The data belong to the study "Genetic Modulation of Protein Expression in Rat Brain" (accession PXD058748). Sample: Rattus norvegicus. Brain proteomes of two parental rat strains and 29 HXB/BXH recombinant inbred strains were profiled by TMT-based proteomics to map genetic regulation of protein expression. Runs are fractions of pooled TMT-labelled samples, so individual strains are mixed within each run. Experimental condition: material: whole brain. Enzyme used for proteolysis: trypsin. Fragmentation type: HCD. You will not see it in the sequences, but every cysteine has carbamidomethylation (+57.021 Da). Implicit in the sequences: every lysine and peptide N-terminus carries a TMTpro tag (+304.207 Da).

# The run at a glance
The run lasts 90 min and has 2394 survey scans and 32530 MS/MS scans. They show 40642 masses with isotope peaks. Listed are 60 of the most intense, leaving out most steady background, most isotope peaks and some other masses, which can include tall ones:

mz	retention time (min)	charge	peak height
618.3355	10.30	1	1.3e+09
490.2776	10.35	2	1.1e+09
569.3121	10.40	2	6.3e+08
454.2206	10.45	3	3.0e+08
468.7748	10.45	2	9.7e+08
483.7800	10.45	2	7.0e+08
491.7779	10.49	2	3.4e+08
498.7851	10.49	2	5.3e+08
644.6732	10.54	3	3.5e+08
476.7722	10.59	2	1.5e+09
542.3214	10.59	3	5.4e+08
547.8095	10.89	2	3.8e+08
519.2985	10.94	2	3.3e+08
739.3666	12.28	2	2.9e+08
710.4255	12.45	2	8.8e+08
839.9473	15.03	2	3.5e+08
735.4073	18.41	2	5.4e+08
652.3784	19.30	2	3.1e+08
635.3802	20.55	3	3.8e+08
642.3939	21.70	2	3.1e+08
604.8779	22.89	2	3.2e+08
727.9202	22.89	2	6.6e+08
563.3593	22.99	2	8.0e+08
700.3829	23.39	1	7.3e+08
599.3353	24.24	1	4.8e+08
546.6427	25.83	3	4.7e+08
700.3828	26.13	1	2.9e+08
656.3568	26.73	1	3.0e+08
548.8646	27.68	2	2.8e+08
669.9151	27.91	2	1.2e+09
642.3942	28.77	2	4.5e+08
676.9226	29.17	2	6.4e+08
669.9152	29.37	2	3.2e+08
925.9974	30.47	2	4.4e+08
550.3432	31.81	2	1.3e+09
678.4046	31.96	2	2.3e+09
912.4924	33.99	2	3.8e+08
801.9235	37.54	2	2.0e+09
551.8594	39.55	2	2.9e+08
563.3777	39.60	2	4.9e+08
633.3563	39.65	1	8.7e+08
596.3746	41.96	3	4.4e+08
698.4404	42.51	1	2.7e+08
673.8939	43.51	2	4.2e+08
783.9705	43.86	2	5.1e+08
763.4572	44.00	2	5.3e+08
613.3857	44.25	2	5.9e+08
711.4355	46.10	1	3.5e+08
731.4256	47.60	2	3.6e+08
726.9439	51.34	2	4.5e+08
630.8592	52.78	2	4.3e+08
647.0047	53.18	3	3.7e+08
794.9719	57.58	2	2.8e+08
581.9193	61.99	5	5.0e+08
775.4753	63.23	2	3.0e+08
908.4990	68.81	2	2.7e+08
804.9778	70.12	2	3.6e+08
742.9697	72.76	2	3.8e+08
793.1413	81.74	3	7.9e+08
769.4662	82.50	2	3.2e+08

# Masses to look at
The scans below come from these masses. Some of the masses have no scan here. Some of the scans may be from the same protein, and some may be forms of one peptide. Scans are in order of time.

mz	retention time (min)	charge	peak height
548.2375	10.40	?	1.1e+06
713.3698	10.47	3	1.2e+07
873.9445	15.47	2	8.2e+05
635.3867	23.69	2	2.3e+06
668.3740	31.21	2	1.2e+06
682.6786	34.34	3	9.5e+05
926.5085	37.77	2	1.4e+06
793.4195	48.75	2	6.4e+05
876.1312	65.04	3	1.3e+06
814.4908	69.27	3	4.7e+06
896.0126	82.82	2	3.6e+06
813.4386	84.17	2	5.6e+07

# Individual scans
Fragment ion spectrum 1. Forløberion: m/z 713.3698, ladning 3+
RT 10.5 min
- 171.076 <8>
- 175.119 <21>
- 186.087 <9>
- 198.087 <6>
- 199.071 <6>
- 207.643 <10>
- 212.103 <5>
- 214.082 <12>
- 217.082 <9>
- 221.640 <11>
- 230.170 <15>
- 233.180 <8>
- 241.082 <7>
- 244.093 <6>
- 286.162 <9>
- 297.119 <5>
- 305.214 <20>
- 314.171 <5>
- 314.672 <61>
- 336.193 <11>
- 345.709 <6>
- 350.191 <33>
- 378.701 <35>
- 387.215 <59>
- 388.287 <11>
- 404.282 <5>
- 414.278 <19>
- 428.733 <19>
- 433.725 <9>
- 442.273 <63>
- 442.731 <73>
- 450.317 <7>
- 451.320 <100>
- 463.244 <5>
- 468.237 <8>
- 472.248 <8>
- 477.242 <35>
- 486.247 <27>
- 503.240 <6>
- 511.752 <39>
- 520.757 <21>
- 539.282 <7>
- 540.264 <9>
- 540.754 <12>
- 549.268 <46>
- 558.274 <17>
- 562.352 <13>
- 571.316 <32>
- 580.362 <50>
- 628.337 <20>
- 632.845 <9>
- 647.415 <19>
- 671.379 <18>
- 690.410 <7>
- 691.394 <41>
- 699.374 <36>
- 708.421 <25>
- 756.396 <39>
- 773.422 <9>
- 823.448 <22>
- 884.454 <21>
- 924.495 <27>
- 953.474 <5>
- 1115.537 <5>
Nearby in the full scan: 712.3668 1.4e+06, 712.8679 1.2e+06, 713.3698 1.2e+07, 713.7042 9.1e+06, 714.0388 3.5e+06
Leading candidate: HEGAGQSSGVTDQEK
Match confidence: very high, 99%
Source protein: CCR4-NOT transcription complex subunit 10 (Cnot10, Q5XIA4)
Peak assignments:
186.09	internal GQ
199.07	internal TD-H2O
217.08	internal TD
221.64	b1²⁺
244.09	internal DQ
286.16	b2²⁺
305.21	intact tag
314.67	b3²⁺
345.71	y3-H2O²⁺
350.19	b4²⁺
378.70	b5²⁺
414.28	a1
433.73	b6-H2O²⁺
442.27	b1
442.73	b6²⁺
451.32	y1
477.24	b7-H2O²⁺
486.25	b7²⁺
520.76	b8-H2O²⁺
549.27	b9-H2O²⁺
558.27	b9²⁺
562.35	y2-H2O
571.32	b2
580.36	y2
628.34	b3
671.38	a4
690.41	y3-H2O
691.39	y3-NH3
699.37	b4
708.42	y3
756.40	b5
823.45	y4
884.45	b6
924.50	y5
953.47	b7-H2O
1115.54	b9

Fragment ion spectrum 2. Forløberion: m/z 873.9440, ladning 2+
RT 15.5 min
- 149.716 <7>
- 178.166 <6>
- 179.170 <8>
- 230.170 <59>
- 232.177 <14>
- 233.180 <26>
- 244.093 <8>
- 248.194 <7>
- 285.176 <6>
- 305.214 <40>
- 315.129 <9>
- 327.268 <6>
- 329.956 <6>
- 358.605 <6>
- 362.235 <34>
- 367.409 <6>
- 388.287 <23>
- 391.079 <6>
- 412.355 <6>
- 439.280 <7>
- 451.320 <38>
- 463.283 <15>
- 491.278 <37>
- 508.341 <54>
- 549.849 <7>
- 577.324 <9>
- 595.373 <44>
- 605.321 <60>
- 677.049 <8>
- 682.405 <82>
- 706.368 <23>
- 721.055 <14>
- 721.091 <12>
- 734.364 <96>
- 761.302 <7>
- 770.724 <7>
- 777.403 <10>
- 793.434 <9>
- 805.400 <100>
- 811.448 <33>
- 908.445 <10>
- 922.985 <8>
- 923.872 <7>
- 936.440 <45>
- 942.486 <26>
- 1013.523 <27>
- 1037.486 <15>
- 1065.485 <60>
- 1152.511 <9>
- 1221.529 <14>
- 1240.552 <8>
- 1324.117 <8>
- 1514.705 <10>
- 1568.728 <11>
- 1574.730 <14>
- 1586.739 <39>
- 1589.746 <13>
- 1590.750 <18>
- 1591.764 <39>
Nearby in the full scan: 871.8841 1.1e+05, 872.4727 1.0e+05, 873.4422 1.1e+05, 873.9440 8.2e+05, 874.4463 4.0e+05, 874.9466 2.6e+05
Leading candidate: GENEAMESSGK
Match confidence: very high, 99%
Source protein: CCR4-NOT transcription complex subunit 10 (Cnot10, Q5XIA4)
Peak assignments:
244.09	internal EN
305.21	intact tag
315.13	internal NEA
362.24	b1
451.32	y1
463.28	a2
491.28	b2
508.34	y2
577.32	a3
595.37	y3
605.32	b3
682.41	y4
706.37	a4
734.36	b4
777.40	a5
793.43	y5-H2O
805.40	b5
811.45	y5
908.45	a6
936.44	b6
942.49	y6
1013.52	y7
1037.49	a7
1065.49	b7
1152.51	b8
1221.53	b9-H2O

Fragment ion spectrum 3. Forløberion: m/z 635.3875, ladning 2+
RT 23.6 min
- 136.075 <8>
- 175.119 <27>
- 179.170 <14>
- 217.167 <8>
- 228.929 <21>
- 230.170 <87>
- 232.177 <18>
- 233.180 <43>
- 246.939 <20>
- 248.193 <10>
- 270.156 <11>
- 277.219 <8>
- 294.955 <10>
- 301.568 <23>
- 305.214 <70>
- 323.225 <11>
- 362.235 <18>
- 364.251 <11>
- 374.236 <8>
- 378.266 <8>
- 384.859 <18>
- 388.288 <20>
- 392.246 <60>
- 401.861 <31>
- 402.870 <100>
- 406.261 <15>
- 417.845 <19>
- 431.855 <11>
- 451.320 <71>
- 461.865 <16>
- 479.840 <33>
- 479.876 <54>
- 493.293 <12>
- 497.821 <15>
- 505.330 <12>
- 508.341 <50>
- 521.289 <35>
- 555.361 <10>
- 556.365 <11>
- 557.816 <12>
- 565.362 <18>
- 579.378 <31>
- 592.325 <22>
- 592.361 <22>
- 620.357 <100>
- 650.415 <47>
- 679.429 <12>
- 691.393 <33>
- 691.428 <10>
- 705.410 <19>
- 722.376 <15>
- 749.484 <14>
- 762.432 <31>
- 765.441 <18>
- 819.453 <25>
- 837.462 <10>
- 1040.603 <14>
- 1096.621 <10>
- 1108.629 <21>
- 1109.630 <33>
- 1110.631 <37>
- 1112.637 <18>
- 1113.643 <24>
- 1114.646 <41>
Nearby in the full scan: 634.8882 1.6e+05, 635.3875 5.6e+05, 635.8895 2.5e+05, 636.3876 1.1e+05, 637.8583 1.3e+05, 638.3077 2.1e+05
Leading candidate: SLDAAGK
Match confidence: high, 90%
Source protein: Deoxynucleoside triphosphate triphosphohydrolase SAMHD1 (Samhd1, D3Z898)
Peak assignments:
305.21	intact tag
364.25	a1
392.25	b1
451.32	y1
505.33	b2
508.34	y2
579.38	y3
592.36	a3
620.36	b3
650.42	y4
691.39	b4
762.43	b5
765.44	y5
819.45	b6

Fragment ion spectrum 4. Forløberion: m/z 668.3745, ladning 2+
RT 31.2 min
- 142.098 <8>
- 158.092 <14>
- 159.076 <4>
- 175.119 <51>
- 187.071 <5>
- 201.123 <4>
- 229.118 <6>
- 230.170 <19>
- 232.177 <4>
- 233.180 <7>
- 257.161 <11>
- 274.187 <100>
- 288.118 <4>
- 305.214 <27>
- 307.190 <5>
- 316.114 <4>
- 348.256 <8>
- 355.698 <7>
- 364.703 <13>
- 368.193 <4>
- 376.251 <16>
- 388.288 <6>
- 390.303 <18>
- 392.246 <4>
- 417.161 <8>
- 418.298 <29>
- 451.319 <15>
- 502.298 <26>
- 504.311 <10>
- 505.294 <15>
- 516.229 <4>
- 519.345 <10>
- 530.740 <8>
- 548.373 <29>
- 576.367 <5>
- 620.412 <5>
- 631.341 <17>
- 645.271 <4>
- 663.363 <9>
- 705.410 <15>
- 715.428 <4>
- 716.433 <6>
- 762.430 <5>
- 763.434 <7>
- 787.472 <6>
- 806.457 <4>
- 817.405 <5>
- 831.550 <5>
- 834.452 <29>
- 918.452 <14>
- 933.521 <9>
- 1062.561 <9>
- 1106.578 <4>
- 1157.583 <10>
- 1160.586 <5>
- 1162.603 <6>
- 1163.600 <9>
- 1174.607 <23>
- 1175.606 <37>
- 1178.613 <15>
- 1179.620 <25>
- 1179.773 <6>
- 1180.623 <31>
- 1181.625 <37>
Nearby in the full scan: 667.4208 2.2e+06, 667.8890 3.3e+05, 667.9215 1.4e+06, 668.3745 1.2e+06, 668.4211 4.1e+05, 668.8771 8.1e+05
Leading candidate: ITGEEVEVR
Match confidence: very high, 99%
Source protein: Fibroblast growth factor receptor 1 (Fgfr1, Q04589)
Peak assignments:
158.09	y1-NH3
159.08	internal TG
175.12	y1
187.07	internal GE
201.12	internal EV-CO
229.12	internal EV
257.16	y2-NH3
274.19	y2
288.12	internal TGE
305.21	intact tag
316.11	internal GEE
390.30	a1
417.16	internal TGEE
418.30	b1
502.30	y4
519.35	b2
548.37	a3
576.37	b3
631.34	y5
705.41	b4
806.46	a5
817.41	y7
834.45	b5
918.45	y8
933.52	b6
1062.56	b7

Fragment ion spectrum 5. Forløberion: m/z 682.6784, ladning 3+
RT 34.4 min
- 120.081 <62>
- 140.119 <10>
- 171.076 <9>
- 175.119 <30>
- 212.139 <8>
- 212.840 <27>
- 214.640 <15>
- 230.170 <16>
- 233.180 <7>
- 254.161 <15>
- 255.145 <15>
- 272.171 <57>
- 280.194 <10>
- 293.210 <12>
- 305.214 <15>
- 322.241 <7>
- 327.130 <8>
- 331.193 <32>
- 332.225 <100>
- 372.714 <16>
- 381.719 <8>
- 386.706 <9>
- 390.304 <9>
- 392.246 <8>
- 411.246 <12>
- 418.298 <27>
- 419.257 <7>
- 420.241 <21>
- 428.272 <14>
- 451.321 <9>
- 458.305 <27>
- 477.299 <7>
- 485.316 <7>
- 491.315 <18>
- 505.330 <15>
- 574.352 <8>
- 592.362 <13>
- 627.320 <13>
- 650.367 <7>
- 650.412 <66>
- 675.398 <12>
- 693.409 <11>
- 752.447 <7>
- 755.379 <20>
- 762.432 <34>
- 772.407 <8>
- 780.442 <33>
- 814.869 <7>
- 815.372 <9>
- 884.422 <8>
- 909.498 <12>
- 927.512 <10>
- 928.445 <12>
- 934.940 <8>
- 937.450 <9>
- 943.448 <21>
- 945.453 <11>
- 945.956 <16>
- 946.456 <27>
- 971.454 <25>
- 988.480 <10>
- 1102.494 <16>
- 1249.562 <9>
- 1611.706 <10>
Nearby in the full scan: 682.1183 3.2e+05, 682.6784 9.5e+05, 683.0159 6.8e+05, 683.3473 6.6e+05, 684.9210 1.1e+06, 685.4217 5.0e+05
Leading candidate: LSSTSFMSEQSERPR
Match confidence: very high, 99%
Source protein: Regulating synaptic membrane exocytosis protein 1 (Rims1, Q9JIR4)
Peak assignments:
120.08	imm F
175.12	y1
214.64	y3²⁺
254.16	y2-H2O
255.15	y2-NH3
272.17	y2
305.21	intact tag
386.71	y6²⁺
390.30	a1
411.25	y3-NH3
418.30	b1
428.27	y3
505.33	b2
574.35	b3-H2O
592.36	b3
627.32	y5-NH3
675.40	b4-H2O
693.41	b4
752.45	a5
755.38	y6-NH3
762.43	b5-H2O
772.41	y6
780.44	b5
814.87	y14²⁺
815.37	y14²⁺+i
884.42	y7-NH3
909.50	b6-H2O
927.51	b6
971.45	y8-NH3
988.48	y8
1102.49	y9-NH3
1249.56	y10-NH3
1611.71	y14-NH3

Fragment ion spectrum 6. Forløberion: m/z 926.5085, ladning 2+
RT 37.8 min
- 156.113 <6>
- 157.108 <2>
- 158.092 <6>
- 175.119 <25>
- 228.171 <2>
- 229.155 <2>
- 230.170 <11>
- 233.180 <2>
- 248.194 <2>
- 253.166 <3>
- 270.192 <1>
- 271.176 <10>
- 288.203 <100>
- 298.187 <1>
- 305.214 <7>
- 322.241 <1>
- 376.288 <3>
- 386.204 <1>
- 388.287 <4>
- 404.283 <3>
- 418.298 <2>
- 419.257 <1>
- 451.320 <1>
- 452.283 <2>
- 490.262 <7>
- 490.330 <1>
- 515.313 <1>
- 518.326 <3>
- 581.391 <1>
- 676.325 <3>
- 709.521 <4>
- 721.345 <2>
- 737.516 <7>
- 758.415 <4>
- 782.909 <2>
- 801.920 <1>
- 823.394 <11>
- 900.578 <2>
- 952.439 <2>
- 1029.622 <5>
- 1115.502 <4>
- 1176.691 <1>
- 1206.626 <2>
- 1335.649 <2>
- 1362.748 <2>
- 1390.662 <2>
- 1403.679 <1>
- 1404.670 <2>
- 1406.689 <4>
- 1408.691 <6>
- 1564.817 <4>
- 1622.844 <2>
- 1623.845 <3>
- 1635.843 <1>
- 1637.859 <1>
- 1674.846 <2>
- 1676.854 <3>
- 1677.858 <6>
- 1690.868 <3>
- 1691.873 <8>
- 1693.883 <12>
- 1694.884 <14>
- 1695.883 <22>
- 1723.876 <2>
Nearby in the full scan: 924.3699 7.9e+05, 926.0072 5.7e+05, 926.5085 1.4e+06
Leading candidate: KYEFGESDLR
Match confidence: very high, 99%
Source protein: Cytoplasmic dynein 1 heavy chain 1 (Dync1h1, P38650)
Peak assignments:
157.11	y1-H2O
158.09	y1-NH3
175.12	y1
270.19	y2-H2O
271.18	y2-NH3
288.20	y2
305.21	intact tag
386.20	y3-NH3
490.26	y4
676.33	y6
709.52	a1
737.52	b1
782.91	b8²⁺
823.39	y7
900.58	b2
952.44	y8
1029.62	b3
1115.50	y9
1176.69	b4
1362.75	b6
1564.82	b8

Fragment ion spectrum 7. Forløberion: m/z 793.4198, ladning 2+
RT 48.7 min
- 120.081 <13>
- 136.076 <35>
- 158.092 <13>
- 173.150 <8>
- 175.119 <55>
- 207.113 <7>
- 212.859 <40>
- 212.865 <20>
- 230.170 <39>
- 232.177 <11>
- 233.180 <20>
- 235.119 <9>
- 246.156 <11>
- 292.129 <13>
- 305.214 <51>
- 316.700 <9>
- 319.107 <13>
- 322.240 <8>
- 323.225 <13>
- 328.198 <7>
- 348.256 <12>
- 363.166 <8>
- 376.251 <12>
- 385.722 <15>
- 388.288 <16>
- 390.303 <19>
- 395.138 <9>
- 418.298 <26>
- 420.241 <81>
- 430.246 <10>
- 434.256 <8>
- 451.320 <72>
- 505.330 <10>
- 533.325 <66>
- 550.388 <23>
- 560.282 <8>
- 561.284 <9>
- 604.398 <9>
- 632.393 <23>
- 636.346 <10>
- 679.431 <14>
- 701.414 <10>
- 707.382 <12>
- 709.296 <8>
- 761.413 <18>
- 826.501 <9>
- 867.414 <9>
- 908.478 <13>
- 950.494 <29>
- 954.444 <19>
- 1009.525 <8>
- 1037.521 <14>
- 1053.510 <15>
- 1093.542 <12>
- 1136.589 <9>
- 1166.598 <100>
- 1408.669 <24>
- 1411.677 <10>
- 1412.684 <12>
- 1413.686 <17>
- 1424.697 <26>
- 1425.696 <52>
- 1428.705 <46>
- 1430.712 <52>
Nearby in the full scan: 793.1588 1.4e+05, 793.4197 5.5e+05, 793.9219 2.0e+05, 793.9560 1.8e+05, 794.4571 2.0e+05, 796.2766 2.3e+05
Leading candidate: DLVSCAYQVAR
Match confidence: very high, 99%
Source protein: Fibroblast growth factor receptor 1 (Fgfr1, Q04589)
Peak assignments:
136.08	imm Y
158.09	y1-NH3
175.12	y1
246.16	y2
305.21	intact tag
319.11	internal SCA
328.20	y3-NH3
363.17	internal AYQ
395.14	internal CAY
420.24	b1
505.33	a2
533.33	b2
604.40	a3
632.39	b3
636.35	y5
701.41	b4-H2O
707.38	y6
867.41	y7
950.49	b6
954.44	y8
1053.51	y9
1166.60	y10

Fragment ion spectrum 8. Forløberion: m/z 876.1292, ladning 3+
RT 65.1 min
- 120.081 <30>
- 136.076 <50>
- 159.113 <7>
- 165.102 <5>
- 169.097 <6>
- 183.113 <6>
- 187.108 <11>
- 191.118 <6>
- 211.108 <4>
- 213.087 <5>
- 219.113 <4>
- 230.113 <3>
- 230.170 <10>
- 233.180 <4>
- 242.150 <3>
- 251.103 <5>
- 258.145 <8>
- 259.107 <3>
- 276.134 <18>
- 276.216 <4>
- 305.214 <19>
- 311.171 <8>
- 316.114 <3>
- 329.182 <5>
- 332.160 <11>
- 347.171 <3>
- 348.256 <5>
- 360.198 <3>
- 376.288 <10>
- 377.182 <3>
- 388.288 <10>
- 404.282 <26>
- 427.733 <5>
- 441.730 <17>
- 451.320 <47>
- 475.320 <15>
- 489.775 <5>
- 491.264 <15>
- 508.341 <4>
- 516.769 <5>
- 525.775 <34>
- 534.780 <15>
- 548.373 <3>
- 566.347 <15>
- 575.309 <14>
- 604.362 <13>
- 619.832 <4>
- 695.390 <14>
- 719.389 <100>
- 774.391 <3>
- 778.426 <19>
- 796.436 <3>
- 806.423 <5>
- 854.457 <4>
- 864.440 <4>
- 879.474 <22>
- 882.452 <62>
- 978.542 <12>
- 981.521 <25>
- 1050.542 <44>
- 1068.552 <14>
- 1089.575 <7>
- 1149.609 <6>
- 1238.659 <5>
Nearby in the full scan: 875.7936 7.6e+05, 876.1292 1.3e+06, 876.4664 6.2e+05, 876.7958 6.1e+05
Leading candidate: VAEDYVSVAAFQVM(+15.99)TEDK
Match confidence: high, 90%
Source protein: Ras-related protein Rab-24 (Rab24, A6KAU5)
Peak assignments:
120.08	imm F
136.08	imm Y
159.11	internal VS-CO
169.10	internal VS-H2O
187.11	internal VS
191.12	internal AF-CO
219.11	internal AF
242.15	internal VAA
258.15	internal SVA
276.13	internal FQ
305.21	intact tag
316.11	internal AED
329.18	internal SVAA
347.17	internal AFQ
376.29	a1
404.28	b1
451.32	y1
475.32	b2
566.35	y2
604.36	b3
695.39	y3
719.39	b4
778.43	y4-H2O
796.44	y4
854.46	a5
864.44	b5-H2O
879.47	y5-CH4SO
882.45	b5
978.54	y6-CH4SO
981.52	b6
1050.54	b7-H2O
1068.55	b7
1149.61	b8-H2O
1238.66	b9

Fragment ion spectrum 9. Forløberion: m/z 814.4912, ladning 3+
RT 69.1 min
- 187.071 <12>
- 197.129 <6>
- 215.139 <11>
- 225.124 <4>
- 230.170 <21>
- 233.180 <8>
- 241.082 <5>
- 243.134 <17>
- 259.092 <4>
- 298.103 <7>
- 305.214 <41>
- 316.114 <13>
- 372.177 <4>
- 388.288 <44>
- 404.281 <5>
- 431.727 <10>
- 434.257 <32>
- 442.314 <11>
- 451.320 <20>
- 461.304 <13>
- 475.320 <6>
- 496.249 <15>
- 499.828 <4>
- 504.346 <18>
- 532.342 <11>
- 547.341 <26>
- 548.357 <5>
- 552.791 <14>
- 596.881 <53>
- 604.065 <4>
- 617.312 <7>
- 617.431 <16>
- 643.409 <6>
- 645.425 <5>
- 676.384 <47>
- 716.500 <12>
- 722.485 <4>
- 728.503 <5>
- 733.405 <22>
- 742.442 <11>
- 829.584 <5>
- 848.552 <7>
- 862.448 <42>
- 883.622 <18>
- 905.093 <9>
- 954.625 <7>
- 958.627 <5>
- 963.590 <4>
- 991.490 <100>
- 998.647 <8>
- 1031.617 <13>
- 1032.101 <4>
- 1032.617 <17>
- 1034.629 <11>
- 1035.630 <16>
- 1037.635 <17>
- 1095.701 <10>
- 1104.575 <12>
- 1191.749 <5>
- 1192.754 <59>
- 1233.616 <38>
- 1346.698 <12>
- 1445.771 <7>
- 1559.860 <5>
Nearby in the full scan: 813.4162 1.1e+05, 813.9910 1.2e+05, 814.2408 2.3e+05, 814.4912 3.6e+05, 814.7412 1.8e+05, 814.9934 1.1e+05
Leading candidate: ELEANVLTTAPDKK
Match confidence: high, 90%
Source protein: Structural maintenance of chromosomes protein (Smc4, A0A8I5ZMN6)
Peak assignments:
305.21	intact tag
434.26	b1
442.31	y2²⁺
451.32	y1
499.83	y3²⁺
547.34	b2
548.36	y4²⁺
676.38	b3
883.62	y2
998.65	y3
1095.70	y4

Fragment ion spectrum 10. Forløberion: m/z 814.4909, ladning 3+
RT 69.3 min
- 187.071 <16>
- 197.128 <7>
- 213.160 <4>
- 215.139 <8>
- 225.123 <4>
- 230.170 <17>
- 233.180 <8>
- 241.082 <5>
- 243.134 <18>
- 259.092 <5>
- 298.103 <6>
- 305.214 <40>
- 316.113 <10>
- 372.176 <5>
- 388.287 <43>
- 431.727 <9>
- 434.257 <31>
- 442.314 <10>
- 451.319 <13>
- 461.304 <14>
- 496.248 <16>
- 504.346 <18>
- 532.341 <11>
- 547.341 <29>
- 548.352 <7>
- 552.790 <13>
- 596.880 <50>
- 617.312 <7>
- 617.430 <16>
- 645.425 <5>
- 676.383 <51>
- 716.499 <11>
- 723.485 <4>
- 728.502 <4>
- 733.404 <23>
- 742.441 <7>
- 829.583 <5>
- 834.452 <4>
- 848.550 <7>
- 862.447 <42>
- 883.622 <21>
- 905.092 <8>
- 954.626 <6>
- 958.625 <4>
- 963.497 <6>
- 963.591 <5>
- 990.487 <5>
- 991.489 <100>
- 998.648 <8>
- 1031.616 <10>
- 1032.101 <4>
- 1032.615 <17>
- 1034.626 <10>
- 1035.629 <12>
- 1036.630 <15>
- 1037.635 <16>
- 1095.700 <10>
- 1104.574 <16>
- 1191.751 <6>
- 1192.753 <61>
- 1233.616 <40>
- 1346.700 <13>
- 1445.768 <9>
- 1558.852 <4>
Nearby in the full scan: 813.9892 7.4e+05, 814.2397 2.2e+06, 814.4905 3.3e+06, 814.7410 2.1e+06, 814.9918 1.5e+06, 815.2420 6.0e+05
The same precursor as scan 9 and at about the same time. Recurring here: scan 9's b2, b3, y1, y2, y2²⁺, y3, y4 and y4²⁺.
Leading candidate: ELEANVLTTAPDKK
Match confidence: high, 90%
Source protein: Structural maintenance of chromosomes protein (Smc4, A0A8I5ZMN6)
Peak assignments:
305.21	intact tag
434.26	b1
442.31	y2²⁺
451.32	y1
547.34	b2
548.35	y4²⁺
676.38	b3
883.62	y2
998.65	y3
1095.70	y4

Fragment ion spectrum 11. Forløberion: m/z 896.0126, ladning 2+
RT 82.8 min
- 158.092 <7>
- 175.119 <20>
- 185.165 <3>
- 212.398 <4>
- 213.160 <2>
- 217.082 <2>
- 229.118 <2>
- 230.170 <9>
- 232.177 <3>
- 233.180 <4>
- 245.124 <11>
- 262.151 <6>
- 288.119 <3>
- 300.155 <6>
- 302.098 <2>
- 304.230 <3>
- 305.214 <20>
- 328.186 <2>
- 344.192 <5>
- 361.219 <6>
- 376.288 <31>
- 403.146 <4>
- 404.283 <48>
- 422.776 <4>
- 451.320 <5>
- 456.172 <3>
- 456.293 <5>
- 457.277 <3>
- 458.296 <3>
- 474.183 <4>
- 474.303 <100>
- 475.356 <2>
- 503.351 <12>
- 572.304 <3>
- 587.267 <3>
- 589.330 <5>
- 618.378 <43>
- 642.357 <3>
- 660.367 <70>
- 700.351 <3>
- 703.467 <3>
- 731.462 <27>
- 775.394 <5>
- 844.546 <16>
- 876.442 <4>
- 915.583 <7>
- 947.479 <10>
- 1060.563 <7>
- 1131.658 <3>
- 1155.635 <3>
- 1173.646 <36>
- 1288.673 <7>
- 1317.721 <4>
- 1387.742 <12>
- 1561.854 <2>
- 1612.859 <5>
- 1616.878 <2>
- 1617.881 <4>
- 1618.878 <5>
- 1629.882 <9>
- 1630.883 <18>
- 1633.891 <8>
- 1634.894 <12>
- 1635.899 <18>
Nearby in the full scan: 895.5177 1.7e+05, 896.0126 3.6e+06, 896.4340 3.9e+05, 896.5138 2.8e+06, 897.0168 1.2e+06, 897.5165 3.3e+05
Leading candidate: VVDLLATDADIVSR
Match confidence: very high, 99%
Source protein: Adenylosuccinate synthetase (Adss1, A0A8I6G9X7)
Peak assignments:
158.09	y1-NH3
175.12	y1
185.17	internal IV-CO
213.16	internal IV
217.08	internal TD
229.12	internal DL
245.12	y2-NH3
262.15	y2
288.12	internal ATD
300.16	internal ADI
302.10	internal DAD
305.21	intact tag
328.19	internal VDL
344.19	y3-NH3
361.22	y3
376.29	a1
403.15	internal TDAD
404.28	b1
456.29	y4-H2O
457.28	y4-NH3
474.30	y4
475.36	a2
503.35	b2
572.30	y5-NH3
589.33	y5
618.38	b3
642.36	y6-H2O
660.37	y6
703.47	a4
731.46	b4
775.39	y7
844.55	b5
876.44	y8
915.58	b6
947.48	y9
1060.56	y10
1131.66	b8
1155.64	y11-H2O
1173.65	y11
1288.67	y12
1317.72	b10
1387.74	y13

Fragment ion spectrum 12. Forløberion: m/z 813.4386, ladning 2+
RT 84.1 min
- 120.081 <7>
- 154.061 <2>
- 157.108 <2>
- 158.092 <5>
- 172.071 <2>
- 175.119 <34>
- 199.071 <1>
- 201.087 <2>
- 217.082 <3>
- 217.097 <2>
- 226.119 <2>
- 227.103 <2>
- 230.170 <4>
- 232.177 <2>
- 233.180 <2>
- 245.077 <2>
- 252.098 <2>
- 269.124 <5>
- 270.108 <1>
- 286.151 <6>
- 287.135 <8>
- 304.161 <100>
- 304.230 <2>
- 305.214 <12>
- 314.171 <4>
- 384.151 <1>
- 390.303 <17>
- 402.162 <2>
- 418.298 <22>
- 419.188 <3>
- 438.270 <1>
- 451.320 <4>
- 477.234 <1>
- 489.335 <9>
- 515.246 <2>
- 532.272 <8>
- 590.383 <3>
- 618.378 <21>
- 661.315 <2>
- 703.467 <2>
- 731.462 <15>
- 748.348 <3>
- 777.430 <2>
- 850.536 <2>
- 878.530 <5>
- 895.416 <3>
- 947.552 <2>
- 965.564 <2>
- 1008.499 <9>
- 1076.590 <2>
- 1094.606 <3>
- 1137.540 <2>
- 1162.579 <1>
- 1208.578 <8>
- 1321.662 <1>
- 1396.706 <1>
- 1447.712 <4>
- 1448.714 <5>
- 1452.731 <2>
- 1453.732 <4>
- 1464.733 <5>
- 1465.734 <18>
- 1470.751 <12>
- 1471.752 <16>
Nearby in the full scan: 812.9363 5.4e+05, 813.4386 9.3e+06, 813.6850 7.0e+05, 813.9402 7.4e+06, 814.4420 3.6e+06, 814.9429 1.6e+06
Leading candidate: IAELFSELDER
Match confidence: very high, 99%
Source protein: Serine protease inhibitor A3K (Serpina3k, P05545)
Peak assignments:
120.08	imm F
157.11	y1-H2O
158.09	y1-NH3
175.12	y1
199.07	internal SE-H2O
201.09	internal AE
217.08	internal SE
245.08	internal DE
286.15	y2-H2O
287.14	y2-NH3
304.16	y2
305.21	intact tag
314.17	internal AEL
390.30	a1
402.16	y3-NH3
418.30	b1
419.19	y3
477.23	internal ELFS
489.34	b2
515.25	y4-NH3
532.27	y4
590.38	a3
618.38	b3
661.32	y5
703.47	a4
731.46	b4
748.35	y6
850.54	a5
878.53	b5
895.42	y7
947.55	b6-H2O
965.56	b6
1008.50	y8
1076.59	b7-H2O
1094.61	b7
1137.54	y9
1208.58	y10

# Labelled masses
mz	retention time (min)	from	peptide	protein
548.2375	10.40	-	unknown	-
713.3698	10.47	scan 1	HEGAGQSSGVTDQEK	Cnot10
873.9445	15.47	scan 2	GENEAMESSGK	Cnot10
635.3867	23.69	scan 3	SLDAAGK	Samhd1
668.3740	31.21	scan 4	ITGEEVEVR	Fgfr1
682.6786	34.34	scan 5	LSSTSFMSEQSERPR	Rims1
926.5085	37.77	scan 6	KYEFGESDLR	Dync1h1
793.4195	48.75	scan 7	DLVSCAYQVAR	Fgfr1
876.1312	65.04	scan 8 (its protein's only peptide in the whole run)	VAEDYVSVAAFQVM(+15.99)TEDK	Rab24 (rests on one peptide)
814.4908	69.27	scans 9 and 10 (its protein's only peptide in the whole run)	ELEANVLTTAPDKK	Smc4 (rests on one peptide)
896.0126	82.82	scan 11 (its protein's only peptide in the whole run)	VVDLLATDADIVSR	Adss1 (rests on one peptide)
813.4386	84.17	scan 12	IAELFSELDER	Serpina3k

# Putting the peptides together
- Scans 1 and 2: 2 peptides of CCR4-NOT transcription complex subunit 10 (Cnot10, Q5XIA4). These scans cover residues 14-28 and 618-628 of its 744 residues.
- Scans 4 and 7: 2 peptides of Fibroblast growth factor receptor 1 (Fgfr1, Q04589). These scans cover residues 81-89 and 599-609 of its 822 residues.